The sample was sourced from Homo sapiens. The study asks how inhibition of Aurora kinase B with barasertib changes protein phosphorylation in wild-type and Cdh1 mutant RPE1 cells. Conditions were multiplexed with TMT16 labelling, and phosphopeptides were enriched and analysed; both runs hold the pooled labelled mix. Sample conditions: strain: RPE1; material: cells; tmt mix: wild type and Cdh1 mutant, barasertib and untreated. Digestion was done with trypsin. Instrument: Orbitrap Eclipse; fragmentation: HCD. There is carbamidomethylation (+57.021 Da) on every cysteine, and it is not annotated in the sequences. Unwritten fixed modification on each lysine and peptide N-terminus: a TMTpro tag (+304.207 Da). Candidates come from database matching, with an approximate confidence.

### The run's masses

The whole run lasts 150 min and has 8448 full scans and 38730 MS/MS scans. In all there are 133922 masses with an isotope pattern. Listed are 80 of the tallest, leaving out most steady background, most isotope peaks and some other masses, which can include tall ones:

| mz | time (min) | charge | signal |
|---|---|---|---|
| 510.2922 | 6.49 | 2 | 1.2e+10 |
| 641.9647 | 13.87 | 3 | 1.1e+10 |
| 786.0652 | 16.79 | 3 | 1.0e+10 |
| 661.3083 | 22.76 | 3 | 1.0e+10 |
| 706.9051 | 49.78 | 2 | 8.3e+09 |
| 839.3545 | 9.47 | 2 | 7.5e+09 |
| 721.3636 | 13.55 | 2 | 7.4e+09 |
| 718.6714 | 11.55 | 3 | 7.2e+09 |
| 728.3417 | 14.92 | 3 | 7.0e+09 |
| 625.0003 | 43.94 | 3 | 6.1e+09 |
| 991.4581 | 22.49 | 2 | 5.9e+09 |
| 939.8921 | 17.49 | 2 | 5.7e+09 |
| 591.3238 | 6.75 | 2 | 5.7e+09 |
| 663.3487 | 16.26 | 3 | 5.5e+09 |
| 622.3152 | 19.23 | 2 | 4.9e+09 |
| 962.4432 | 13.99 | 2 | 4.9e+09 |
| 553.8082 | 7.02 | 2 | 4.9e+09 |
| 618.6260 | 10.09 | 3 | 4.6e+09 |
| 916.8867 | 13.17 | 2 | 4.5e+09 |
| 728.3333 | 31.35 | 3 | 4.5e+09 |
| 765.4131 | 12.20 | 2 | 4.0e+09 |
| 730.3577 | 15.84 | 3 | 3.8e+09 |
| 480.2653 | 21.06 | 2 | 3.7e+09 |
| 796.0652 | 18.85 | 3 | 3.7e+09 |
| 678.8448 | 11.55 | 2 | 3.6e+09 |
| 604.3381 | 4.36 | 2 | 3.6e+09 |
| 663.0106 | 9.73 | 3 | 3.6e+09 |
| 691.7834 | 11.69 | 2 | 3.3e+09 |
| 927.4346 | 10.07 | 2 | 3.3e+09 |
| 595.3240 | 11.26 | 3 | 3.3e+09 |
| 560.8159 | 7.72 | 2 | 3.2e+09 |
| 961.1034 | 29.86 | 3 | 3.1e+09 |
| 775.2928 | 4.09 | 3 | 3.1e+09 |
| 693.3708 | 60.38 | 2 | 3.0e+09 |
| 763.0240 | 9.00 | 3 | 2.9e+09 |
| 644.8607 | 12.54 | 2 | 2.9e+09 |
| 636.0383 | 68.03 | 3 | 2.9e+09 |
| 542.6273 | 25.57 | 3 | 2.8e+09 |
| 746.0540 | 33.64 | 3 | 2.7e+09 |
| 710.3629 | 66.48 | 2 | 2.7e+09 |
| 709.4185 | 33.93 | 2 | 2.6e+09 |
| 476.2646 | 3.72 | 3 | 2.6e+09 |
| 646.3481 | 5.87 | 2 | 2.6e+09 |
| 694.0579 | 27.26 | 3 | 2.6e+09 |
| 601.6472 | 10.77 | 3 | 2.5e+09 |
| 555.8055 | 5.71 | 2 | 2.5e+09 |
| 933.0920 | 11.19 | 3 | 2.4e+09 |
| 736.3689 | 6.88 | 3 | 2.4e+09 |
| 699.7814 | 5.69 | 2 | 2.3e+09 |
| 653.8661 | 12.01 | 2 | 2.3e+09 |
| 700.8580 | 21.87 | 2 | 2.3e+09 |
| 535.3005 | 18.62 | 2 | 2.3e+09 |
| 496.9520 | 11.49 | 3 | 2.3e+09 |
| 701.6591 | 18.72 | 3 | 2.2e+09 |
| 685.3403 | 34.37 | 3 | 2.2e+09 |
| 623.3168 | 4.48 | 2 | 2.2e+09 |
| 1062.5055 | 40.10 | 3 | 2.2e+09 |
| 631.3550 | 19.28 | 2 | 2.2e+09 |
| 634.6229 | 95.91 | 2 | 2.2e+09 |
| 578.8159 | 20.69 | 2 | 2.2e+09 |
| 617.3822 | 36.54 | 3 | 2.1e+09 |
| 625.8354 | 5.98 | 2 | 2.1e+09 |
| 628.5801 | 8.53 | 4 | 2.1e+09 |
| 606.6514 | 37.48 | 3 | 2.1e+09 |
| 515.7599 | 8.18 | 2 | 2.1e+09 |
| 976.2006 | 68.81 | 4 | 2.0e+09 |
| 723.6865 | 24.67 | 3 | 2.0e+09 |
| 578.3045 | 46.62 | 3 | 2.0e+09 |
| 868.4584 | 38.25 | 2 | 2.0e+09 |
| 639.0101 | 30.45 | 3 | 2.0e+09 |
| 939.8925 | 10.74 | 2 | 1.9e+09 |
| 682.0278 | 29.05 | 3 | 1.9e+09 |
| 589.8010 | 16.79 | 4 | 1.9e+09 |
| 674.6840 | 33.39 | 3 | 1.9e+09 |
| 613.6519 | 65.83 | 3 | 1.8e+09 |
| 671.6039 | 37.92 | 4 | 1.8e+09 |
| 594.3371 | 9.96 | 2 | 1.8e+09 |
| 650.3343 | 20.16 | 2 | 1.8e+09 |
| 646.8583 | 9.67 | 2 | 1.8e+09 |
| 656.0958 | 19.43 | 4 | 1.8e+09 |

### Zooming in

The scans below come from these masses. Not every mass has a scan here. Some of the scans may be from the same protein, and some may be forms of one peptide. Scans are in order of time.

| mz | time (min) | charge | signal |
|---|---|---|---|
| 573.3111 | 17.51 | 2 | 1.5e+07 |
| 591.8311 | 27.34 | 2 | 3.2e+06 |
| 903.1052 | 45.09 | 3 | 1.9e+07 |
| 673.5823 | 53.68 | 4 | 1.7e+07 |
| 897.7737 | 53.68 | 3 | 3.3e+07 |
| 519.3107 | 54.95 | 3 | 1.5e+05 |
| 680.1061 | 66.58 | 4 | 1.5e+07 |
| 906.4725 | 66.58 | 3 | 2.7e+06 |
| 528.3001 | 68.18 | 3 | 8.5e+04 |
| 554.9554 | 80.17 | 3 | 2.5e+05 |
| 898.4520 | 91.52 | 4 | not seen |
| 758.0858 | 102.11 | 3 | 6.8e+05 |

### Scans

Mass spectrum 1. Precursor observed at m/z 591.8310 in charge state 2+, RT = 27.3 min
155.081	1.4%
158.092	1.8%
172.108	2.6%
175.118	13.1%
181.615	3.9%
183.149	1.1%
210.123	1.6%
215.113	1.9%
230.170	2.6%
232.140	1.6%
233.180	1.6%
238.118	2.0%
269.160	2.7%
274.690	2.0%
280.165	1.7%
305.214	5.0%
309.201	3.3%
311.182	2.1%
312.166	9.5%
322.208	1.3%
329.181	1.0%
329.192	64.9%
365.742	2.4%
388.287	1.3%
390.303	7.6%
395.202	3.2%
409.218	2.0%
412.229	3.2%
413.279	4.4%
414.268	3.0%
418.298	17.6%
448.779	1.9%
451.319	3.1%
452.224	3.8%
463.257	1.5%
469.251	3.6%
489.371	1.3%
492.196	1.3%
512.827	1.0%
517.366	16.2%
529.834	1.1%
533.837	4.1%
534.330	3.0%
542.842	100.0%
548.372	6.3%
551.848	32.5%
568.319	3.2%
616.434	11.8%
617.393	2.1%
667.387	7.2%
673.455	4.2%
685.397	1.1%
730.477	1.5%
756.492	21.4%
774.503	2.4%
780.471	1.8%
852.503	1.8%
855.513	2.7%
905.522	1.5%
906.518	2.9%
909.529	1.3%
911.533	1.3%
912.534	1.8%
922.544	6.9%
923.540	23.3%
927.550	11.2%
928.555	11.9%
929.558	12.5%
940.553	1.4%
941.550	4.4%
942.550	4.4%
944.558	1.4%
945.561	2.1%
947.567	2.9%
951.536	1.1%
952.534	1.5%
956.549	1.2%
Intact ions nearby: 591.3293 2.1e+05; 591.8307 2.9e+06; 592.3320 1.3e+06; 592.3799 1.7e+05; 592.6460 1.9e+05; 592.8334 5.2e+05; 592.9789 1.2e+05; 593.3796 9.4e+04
Marked peaks:
155.081 internal-PG
158.092 y_1-NH3
175.118 y_1
215.113 y_2-NH3
232.140 y_2
305.214 tag ion
311.182 y_3-H2O
312.166 y_3-NH3
329.192 y_3
390.303 a_1
412.229 y_4-H3PO4
418.298 b_1
469.251 y_5-H3PO4
489.371 a_2
492.196 y_4-H2O
517.366 b_2
542.842 p-H3PO4²⁺
568.319 y_6-H3PO4
616.434 b_3
667.387 y_7-H3PO4
673.455 b_4
756.492 b_5-H3PO4
Likeliest peptide: IVVGT[+79.9663]PGR
ID confidence: 0.99
From: ATP-dependent RNA helicase DDX1 (DDX1, Q92499) (or a close relative)

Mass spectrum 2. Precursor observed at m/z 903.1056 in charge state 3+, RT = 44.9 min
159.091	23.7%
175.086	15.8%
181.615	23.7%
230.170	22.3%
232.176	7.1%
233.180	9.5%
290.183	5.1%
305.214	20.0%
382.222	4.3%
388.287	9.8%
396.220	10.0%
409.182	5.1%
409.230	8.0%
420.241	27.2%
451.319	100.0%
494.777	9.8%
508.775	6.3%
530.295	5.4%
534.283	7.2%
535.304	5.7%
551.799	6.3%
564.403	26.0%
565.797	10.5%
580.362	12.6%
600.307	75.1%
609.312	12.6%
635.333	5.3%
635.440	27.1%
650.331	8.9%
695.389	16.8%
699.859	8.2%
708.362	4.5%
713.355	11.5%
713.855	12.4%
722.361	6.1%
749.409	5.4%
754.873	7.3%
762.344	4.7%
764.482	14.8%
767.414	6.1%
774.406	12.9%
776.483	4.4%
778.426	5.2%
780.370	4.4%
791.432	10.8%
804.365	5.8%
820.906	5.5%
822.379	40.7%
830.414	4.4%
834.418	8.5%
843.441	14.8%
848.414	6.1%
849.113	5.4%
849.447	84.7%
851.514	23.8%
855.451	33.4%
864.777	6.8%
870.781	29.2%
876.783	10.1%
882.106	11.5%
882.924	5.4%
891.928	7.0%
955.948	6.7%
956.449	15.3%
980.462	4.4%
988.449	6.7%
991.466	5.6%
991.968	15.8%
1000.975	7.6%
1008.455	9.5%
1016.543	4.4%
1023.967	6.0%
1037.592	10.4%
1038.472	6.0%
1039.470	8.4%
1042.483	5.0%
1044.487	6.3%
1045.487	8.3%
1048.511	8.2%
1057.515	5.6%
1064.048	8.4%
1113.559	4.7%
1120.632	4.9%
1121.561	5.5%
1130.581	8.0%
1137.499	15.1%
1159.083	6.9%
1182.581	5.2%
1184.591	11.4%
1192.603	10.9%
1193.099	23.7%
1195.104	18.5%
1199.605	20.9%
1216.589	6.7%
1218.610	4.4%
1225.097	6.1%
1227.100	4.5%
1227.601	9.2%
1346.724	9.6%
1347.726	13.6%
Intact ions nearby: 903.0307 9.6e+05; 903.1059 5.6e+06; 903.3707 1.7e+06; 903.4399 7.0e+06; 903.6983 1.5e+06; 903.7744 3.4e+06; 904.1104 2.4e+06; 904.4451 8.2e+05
Marked peaks:
159.091 imm. W
305.214 tag ion
382.222 internal-RPGA
396.220 b_4²⁺
420.241 b_1
451.319 y_1
508.775 b_7²⁺
534.283 b_2
564.403 y_2
565.797 b_8²⁺
600.307 b_9-H3PO4²⁺
635.333 b_3
635.440 y_3
713.355 b_11-H3PO4²⁺
713.855 b_11-H3PO4²⁺+i
762.344 b_11²⁺
764.482 y_4
774.406 b_4-NH3
791.432 b_4
851.514 y_5
1016.543 b_7
1037.592 y_6
1113.559 b_8-NH3
1120.632 y_7-CH4SO
1130.581 b_8
1199.605 b_9-H3PO4
1346.724 y_9-CH4SO
1347.726 y_9-CH4SO+i
Likeliest peptide: DNTRPGANS[+79.9663]PEM[+15.9949]WSEAIK
ID confidence: 0.99
From: ATP-dependent RNA helicase DDX1 (DDX1, Q92499)

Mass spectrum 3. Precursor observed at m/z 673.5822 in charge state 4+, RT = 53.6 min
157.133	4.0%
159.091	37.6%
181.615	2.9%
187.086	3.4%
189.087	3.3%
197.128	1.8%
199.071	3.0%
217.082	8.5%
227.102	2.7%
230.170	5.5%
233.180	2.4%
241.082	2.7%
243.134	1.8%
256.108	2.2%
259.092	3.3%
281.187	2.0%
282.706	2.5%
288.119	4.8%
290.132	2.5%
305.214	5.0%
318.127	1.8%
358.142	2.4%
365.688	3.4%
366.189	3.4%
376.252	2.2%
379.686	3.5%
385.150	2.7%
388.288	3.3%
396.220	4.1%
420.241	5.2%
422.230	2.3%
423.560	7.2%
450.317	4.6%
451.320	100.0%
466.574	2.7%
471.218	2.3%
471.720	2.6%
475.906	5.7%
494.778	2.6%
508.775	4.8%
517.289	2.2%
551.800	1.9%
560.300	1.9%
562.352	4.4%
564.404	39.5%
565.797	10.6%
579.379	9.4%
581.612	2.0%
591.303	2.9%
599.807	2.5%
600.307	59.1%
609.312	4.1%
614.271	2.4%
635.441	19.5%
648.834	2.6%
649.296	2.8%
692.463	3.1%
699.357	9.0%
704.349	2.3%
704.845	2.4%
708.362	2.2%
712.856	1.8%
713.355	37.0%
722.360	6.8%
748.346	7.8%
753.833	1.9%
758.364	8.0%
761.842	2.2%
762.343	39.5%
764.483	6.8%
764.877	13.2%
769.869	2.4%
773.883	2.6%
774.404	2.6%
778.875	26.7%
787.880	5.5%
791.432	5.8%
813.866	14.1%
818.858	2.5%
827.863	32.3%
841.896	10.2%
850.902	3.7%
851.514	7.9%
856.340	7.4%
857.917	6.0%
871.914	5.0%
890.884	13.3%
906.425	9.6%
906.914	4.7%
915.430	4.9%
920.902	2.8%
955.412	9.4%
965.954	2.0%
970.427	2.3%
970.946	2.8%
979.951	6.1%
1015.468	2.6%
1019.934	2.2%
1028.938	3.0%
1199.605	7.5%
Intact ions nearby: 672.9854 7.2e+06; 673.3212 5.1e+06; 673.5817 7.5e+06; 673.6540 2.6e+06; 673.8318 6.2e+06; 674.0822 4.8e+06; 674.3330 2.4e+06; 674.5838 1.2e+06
Compared with scan 2, this peptide measures about 16.00 Da lighter. The peaks in common include scan 2's b_7²⁺, b_8²⁺, b_11²⁺, y_1, y_2, y_3, y_4 and y_5.
Marked peaks:
159.091 imm. W
189.087 internal-SE-CO
199.071 internal-SE-H2O
217.082 internal-SE
227.102 internal-PE
282.706 y_2²⁺
288.119 internal-SEA
290.132 internal-MW-CO
305.214 tag ion
318.127 internal-MW
358.142 internal-PEM
396.220 b_4²⁺
420.241 b_1
451.320 y_1
508.775 b_7²⁺
564.404 y_2
565.797 b_8²⁺
600.307 b_9-H3PO4²⁺
635.441 y_3
648.834 b_10-H3PO4²⁺
649.296 b_9²⁺
713.355 b_11-H3PO4²⁺
753.833 b_11-NH3²⁺
762.343 b_11²⁺
764.483 y_4
774.404 b_4-NH3
778.875 b_12-H3PO4²⁺
791.432 b_4
818.858 b_12-H2O²⁺
827.863 b_12²⁺
851.514 y_5
871.914 b_13-H3PO4²⁺
915.430 b_14-H3PO4²⁺
920.902 b_13²⁺
955.412 b_14-H2O²⁺
979.951 b_15-H3PO4²⁺
1015.468 b_16-H3PO4²⁺
1019.934 b_15-H2O²⁺
1028.938 b_15²⁺
1199.605 b_9-H3PO4
Likeliest peptide: DNTRPGANS[+79.9663]PEMWSEAIK
ID confidence: 0.99
From: ATP-dependent RNA helicase DDX1 (DDX1, Q92499)

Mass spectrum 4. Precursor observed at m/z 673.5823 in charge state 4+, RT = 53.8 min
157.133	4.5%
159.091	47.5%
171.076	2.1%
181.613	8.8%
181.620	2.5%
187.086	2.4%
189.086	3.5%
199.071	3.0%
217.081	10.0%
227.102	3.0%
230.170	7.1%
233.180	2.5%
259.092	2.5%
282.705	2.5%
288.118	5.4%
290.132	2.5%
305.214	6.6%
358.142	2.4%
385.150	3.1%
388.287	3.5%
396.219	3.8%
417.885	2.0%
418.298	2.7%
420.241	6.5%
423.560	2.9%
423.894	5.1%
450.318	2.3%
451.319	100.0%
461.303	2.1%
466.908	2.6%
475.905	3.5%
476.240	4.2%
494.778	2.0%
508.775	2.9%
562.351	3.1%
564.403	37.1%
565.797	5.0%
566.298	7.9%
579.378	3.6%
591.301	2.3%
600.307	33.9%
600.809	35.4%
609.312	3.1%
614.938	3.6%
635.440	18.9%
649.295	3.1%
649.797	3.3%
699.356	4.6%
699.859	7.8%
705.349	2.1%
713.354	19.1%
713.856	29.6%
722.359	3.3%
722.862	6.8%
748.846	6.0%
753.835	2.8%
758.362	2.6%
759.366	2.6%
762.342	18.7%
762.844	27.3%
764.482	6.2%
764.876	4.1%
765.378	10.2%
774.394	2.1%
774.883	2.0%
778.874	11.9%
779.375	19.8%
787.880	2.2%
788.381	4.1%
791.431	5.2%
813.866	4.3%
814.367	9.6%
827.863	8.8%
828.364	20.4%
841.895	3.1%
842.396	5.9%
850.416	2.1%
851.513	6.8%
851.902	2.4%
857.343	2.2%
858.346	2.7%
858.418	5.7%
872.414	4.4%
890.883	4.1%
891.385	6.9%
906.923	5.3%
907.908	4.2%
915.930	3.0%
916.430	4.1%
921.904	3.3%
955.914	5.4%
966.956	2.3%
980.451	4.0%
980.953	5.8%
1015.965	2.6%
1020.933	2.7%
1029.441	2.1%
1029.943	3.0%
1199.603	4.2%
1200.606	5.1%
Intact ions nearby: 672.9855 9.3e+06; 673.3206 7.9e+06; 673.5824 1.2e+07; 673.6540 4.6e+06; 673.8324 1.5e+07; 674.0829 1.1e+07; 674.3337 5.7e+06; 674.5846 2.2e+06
The same precursor as scan 3 and at about the same time. Shared peaks include that scan's b_11²⁺, b_12²⁺, y_1, y_2, y_2²⁺, y_3, y_4 and y_5.
Marked peaks:
159.091 imm. W
189.086 internal-SE-CO
199.071 internal-SE-H2O
217.081 internal-SE
227.102 internal-PE
282.705 y_2²⁺
288.118 internal-SEA
305.214 tag ion
358.142 internal-PEM
396.219 b_4²⁺
420.241 b_1
451.319 y_1
508.775 b_7²⁺
564.403 y_2
565.797 b_8²⁺
600.307 b_9-H3PO4²⁺
600.809 b_9-H3PO4²⁺+i
635.440 y_3
649.295 b_9²⁺
649.797 b_9²⁺+i
713.354 b_11-H3PO4²⁺
713.856 b_11-H3PO4²⁺+i
753.835 b_11-NH3²⁺
762.342 b_11²⁺
762.844 b_11²⁺+i
764.482 y_4
778.874 b_12-H3PO4²⁺
779.375 b_12-H3PO4²⁺+i
791.431 b_4
827.863 b_12²⁺
851.513 y_5
955.914 b_14-NH3²⁺
1199.603 b_9-H3PO4
1200.606 b_9-H3PO4+i
Likeliest peptide: DNTRPGANS[+79.9663]PEMWSEAIK
ID confidence: 0.99
From: ATP-dependent RNA helicase DDX1 (DDX1, Q92499)

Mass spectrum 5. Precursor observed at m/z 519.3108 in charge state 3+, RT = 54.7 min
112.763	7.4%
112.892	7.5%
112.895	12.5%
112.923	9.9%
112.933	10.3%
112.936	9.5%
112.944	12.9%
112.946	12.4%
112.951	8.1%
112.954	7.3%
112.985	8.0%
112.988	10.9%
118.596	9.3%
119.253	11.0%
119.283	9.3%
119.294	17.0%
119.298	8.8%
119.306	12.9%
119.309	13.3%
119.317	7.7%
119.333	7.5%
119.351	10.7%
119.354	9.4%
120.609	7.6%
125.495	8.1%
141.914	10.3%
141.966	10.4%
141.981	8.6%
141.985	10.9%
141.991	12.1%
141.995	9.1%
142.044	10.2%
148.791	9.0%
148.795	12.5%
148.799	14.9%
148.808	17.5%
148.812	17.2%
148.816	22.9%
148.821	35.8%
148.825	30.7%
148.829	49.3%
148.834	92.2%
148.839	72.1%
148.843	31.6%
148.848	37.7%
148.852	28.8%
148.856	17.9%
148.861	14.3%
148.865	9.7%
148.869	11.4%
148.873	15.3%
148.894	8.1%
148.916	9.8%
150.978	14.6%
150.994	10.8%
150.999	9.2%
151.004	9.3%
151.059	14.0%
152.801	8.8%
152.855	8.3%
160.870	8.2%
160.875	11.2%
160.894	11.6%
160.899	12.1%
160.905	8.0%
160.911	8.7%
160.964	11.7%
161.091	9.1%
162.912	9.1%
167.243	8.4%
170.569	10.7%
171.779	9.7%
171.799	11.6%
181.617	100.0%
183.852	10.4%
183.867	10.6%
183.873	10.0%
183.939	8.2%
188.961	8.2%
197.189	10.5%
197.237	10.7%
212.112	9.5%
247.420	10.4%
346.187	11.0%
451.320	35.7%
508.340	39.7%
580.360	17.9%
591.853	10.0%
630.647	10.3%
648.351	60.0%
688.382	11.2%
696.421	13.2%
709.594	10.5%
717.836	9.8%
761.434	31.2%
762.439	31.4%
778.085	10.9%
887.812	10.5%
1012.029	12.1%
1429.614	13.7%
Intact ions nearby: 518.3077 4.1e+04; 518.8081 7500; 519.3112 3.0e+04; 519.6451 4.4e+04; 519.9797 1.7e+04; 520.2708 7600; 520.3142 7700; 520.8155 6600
Marked peaks:
451.320 y_1
508.340 y_2
648.351 b_3
696.421 y_4
761.434 b_4
Likeliest peptide: LDDLVSTGK
ID confidence: 0.75
From: ATP-dependent RNA helicase DDX1 (DDX1, Q92499), if the peptide is right

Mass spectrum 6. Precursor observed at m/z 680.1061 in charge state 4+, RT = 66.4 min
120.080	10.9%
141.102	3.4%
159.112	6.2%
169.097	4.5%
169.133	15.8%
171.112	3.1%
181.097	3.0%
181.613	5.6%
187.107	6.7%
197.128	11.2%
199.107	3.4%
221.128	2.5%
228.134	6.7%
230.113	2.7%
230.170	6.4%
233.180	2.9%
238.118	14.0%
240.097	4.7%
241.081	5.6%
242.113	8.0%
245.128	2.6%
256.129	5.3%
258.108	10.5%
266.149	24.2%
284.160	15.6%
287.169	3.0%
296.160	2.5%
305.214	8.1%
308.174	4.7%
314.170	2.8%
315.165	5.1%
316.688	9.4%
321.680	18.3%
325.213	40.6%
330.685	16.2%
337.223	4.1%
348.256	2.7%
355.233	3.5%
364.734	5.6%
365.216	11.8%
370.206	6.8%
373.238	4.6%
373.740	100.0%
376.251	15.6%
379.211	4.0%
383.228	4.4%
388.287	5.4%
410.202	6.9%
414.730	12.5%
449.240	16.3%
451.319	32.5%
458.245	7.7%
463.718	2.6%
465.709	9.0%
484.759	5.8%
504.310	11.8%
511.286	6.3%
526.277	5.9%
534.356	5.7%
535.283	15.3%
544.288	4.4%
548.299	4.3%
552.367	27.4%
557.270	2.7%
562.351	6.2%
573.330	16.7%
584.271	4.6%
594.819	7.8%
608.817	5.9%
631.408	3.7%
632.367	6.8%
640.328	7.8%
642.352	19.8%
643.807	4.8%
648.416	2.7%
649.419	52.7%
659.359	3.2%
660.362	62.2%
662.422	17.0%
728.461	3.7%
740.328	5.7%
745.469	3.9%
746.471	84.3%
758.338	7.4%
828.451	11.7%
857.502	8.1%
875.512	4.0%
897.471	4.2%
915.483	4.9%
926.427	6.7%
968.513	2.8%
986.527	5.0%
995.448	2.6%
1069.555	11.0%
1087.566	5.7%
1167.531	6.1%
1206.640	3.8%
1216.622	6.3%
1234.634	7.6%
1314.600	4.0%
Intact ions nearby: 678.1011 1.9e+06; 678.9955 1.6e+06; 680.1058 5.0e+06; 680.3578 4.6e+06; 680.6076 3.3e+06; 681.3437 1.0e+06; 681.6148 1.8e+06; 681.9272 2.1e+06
Marked peaks:
120.080 imm. F
141.102 internal-PA-CO
159.112 internal-VS-CO
169.097 internal-PA
169.133 internal-PV-CO
171.112 internal-PT-CO
181.097 internal-PT-H2O
187.107 internal-VS
197.128 internal-PV
199.107 internal-PT
228.134 internal-VQ
230.113 internal-ASA
238.118 internal-SPA-H2O
240.097 internal-QE-H2O
245.128 internal-FP
256.129 internal-SPA
258.108 internal-QE
266.149 internal-PVS-H2O
284.160 internal-PVS
296.160 internal-PPT
305.214 tag ion
315.165 internal-SVQ
325.213 y_3²⁺
348.256 a_1
364.734 y_4-H2O²⁺
373.740 y_4²⁺
376.251 b_1
383.228 internal-PVSV
451.319 y_1
504.310 b_2
511.286 internal-PVSVQ
534.356 y_2-H2O
552.367 y_2
573.330 b_3-H3PO4
631.408 y_3-H2O
640.328 internal-PVSVQE
649.419 y_3
660.362 b_4-H3PO4
728.461 y_4-H2O
740.328 b_4-H2O
746.471 y_4
758.338 b_4
828.451 b_6-H3PO4
857.502 y_5-H2O
875.512 y_5
915.483 b_7-H3PO4
926.427 b_6
986.527 b_8-H3PO4
995.448 b_7-H2O
1087.566 b_9-H3PO4
1167.531 b_9-H2O
1234.634 b_10-H3PO4
1314.600 b_10-H2O
Likeliest peptide: AQS[+79.9663]SPASATFPVSVQEPPTK
ID confidence: 0.90
Other contenders: AQSS[+79.9663]PASATFPVSVQEPPTK (prob. 0.10)
From: Histone deacetylase 4 (HDAC4, P56524)

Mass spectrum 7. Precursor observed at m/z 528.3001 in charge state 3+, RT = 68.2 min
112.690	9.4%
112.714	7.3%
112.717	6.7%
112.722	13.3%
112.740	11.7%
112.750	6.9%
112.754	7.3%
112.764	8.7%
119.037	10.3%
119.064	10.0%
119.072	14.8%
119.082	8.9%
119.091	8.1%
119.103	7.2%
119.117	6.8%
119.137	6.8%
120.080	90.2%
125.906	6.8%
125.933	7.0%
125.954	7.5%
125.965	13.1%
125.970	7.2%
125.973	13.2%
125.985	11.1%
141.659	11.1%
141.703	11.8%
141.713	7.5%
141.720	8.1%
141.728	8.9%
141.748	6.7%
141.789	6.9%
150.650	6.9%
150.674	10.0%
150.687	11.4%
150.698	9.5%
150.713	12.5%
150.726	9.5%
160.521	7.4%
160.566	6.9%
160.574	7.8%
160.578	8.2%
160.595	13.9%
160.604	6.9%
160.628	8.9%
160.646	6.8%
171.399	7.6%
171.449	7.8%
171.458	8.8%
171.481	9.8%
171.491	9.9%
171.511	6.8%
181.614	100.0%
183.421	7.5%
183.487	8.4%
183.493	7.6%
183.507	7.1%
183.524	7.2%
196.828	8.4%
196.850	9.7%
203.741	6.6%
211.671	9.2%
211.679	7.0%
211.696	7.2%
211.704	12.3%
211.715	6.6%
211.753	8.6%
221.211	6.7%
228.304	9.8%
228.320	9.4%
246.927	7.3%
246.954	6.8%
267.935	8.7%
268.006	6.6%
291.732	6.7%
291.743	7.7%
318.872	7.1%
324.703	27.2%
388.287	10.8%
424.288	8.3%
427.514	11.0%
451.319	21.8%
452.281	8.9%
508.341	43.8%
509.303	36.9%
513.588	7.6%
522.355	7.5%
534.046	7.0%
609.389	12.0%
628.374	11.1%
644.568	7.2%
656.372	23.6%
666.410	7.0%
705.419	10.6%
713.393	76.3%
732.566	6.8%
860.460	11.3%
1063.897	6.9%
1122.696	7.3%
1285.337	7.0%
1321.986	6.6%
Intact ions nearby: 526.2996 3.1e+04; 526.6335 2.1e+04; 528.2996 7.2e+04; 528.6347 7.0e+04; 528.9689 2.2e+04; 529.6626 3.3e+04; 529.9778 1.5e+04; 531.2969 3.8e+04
Marked peaks:
120.080 imm. F
324.703 y_4-H2O²⁺
424.288 a_1
451.319 y_1
452.281 b_1
508.341 y_2
509.303 b_2
609.389 y_3
628.374 a_3
656.372 b_3
666.410 y_4
705.419 y_5-H2O
713.393 b_4
860.460 b_5
Likeliest peptide: FGFGFGGTGK
ID confidence: 0.99
From: ATP-dependent RNA helicase DDX1 (DDX1, Q92499)

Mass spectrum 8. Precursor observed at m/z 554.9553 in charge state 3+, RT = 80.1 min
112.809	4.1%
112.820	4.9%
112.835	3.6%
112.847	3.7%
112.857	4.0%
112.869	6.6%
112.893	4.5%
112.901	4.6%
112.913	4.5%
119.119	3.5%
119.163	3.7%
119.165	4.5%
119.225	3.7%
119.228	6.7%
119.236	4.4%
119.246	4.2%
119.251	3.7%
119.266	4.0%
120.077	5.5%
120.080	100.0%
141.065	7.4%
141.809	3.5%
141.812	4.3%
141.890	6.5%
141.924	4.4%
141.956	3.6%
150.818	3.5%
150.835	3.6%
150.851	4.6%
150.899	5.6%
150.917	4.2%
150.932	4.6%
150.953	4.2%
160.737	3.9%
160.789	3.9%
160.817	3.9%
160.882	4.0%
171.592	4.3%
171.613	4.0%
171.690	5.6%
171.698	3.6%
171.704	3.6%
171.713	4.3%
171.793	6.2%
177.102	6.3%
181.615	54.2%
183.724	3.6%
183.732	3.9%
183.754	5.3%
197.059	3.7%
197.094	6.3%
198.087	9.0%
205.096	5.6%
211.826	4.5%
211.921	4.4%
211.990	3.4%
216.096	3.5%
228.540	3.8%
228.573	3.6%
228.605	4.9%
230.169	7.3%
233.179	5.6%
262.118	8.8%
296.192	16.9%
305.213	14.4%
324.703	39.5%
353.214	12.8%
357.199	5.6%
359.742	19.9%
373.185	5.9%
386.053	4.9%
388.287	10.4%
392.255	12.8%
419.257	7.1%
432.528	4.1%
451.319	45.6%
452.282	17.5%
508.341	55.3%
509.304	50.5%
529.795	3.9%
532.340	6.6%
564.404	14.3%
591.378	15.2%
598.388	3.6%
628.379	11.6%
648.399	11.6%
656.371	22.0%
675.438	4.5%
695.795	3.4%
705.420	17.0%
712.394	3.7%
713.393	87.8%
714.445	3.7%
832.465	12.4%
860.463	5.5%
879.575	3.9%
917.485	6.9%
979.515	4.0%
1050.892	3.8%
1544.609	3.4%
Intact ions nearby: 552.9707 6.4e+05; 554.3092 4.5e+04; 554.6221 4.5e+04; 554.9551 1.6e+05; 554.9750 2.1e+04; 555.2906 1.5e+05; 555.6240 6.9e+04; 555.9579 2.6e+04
Compared with scan 7, this peptide measures about 79.97 Da heavier. Shared peaks include that scan's b_1, b_2, b_3, b_4, b_5, y_1 and y_2.
Marked peaks:
120.080 imm. F
177.102 internal-GF-CO
205.096 internal-GF
262.118 internal-GFG
296.192 y_3-H3PO4²⁺
305.213 tag ion
324.703 y_4-H3PO4²⁺
353.214 y_5-H3PO4²⁺
451.319 y_1
452.282 b_1
508.341 y_2
509.304 b_2
591.378 y_3-H3PO4
628.379 a_3
648.399 y_4-H3PO4
656.371 b_3
705.420 y_5-H3PO4
713.393 b_4
832.465 a_5
860.463 b_5
917.485 b_6
Likeliest peptide: FGFGFGGT[+79.9663]GK
ID confidence: 0.99
From: ATP-dependent RNA helicase DDX1 (DDX1, Q92499)

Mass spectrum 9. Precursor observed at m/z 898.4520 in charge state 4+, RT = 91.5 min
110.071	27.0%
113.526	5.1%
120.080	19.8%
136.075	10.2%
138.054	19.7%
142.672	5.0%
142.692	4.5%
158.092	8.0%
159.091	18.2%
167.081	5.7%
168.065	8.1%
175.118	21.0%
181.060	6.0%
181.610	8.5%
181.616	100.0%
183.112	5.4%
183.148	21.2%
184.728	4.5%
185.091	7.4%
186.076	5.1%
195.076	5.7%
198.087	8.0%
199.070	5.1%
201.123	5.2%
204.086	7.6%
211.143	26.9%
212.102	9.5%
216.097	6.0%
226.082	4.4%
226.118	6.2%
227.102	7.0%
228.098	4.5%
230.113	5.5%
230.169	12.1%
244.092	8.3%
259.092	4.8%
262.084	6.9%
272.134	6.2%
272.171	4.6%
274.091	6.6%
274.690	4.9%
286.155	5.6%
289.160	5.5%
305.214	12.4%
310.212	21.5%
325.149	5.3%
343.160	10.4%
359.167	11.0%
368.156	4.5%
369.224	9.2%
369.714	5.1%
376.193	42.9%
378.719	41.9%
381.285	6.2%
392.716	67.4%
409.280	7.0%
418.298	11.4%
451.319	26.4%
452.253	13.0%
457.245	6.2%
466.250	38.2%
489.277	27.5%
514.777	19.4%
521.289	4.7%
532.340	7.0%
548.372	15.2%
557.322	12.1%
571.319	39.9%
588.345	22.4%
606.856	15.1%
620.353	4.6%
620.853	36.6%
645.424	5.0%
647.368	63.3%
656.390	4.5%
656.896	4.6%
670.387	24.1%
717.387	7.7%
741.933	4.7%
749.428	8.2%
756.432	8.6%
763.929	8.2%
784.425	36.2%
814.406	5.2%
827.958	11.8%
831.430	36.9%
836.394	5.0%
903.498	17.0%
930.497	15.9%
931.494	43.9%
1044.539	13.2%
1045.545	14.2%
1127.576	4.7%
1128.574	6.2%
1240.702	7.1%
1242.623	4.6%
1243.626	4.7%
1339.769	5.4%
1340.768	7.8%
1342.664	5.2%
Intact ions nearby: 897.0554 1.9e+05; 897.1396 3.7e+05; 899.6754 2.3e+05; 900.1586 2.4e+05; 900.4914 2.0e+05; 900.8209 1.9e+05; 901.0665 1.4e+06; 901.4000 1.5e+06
Marked peaks:
110.071 imm. H
120.080 imm. F
158.092 y_1-NH3
159.091 imm. W
175.118 y_1
183.112 internal-IS-H2O
183.148 internal-PL-CO
198.087 internal-TN-H2O
201.123 internal-IS
211.143 internal-PL
212.102 internal-QT-H2O
216.097 internal-TN
226.082 internal-NE-H2O
230.113 internal-QT
244.092 internal-NE
262.084 internal-NM[+15.9949]
272.134 y_2-NH3
286.155 internal-VW
289.160 y_2
305.214 tag ion
310.212 internal-PLV
325.149 internal-VNE-H2O
343.160 internal-VNE
359.167 y_3-NH3
376.193 y_3
392.716 b_4²⁺
409.280 internal-PLVV
418.298 b_1
457.245 b_5-H2O²⁺
466.250 b_5²⁺
489.277 y_4
514.777 b_6²⁺
532.340 b_2
571.319 b_7²⁺
588.345 y_5
620.853 b_8²⁺
647.368 b_3
670.387 b_9²⁺
717.387 y_6
756.432 a_4
784.425 b_4
814.406 y_7-NH3
831.430 y_7
903.498 a_5
930.497 y_8
931.494 b_5
1044.539 y_9
1045.545 y_9+i
1127.576 y_10-CH4SO
1128.574 y_10-CH4SO+i
1240.702 b_8
1339.769 b_9
1340.768 b_9+i
1342.664 y_12-CH4SO
Likeliest peptide: LNDHFPLVVWQTGSGTQTNM[+15.9949]NVNEVISNR
ID confidence: 0.99
From: Fumarate hydratase, mitochondrial (FH, P07954)

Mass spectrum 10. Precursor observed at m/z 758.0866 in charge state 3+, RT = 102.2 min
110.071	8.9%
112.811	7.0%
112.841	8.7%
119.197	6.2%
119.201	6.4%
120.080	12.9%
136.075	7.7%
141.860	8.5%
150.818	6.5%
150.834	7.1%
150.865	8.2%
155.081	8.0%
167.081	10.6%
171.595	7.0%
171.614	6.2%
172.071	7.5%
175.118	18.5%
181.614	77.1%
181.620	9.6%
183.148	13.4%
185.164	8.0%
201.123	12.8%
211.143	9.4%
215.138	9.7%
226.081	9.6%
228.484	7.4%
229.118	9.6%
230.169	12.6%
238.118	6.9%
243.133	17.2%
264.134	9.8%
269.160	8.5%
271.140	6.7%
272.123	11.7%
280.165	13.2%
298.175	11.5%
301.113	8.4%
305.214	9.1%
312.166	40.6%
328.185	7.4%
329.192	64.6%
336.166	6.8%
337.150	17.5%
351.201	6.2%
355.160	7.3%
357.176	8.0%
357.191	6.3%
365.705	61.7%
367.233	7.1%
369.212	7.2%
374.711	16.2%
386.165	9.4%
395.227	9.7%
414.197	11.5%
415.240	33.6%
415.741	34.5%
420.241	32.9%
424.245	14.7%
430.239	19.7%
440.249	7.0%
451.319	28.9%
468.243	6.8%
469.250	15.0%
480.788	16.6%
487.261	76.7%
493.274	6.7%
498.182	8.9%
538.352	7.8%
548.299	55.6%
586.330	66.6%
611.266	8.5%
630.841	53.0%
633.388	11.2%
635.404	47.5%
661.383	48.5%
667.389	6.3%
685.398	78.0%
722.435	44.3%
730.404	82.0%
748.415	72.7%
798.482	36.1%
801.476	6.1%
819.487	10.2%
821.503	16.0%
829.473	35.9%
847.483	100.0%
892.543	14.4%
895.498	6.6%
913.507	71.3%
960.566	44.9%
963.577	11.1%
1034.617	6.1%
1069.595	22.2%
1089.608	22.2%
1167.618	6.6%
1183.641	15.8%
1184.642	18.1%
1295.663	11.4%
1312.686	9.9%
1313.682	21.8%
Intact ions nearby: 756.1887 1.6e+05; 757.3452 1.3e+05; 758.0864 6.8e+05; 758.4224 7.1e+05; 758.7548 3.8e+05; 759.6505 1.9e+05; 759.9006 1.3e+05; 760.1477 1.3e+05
Marked peaks:
155.081 internal-PG
172.071 internal-NG
175.118 y_1
201.123 internal-LS
215.138 internal-LE-CO
229.118 internal-DI
243.133 internal-LE
271.140 internal-NGV
272.123 internal-GVD
301.113 internal-ENG
305.214 tag ion
312.166 y_3-NH3
328.185 internal-VDI
329.192 y_3
357.176 internal-LEN
386.165 internal-NGVD
414.197 internal-LENG
420.241 b_1
430.239 y_4
469.250 y_5-H2O
487.261 y_5
548.299 b_2
586.330 y_6
633.388 a_3
661.383 b_3
667.389 y_7-H2O
685.398 y_7
730.404 b_4-H2O
748.415 b_4
798.482 y_8
819.487 a_5
829.473 b_5-H2O
847.483 b_5
895.498 y_9-H2O
913.507 y_9
960.566 b_6
1069.595 y_11
1089.608 b_7
1183.641 y_12
1184.642 y_12+i
1295.663 y_13-NH3
1312.686 y_13
Likeliest peptide: DQLSVLENGVDIVVGTPGR
ID confidence: 0.99
From: ATP-dependent RNA helicase DDX1 (DDX1, Q92499)

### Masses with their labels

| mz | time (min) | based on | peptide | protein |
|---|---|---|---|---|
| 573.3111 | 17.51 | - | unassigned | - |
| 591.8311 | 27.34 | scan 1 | IVVGT[+79.9663]PGR | DDX1 (or a close relative) |
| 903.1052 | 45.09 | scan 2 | DNTRPGANS[+79.9663]PEM[+15.9949]WSEAIK | DDX1 |
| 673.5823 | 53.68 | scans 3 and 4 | DNTRPGANS[+79.9663]PEMWSEAIK | DDX1 |
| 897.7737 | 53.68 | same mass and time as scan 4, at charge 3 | DNTRPGANS[+79.9663]PEMWSEAIK | DDX1 |
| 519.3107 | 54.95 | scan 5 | LDDLVSTGK (uncertain) | DDX1, if the peptide is right |
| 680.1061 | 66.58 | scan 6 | AQS[+79.9663]SPASATFPVSVQEPPTK (site uncertain) | HDAC4 |
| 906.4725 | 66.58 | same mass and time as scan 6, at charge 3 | AQS[+79.9663]SPASATFPVSVQEPPTK (site uncertain) | HDAC4 |
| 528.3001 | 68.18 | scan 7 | FGFGFGGTGK | DDX1 |
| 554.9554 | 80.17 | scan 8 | FGFGFGGT[+79.9663]GK | DDX1 |
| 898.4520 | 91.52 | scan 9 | LNDHFPLVVWQTGSGTQTNM[+15.9949]NVNEVISNR | FH |
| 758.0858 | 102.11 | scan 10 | DQLSVLENGVDIVVGTPGR | DDX1 |

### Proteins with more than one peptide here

- Scans 1, 2, 3, 4, 7, 8 and 10: 4 peptides of ATP-dependent RNA helicase DDX1 (DDX1, Q92499). These scans cover residues 163-172, 331-349 and 473-490 of its 740 residues. 1 of the peptides could also come from a close relative. Scan 5 may belong here too.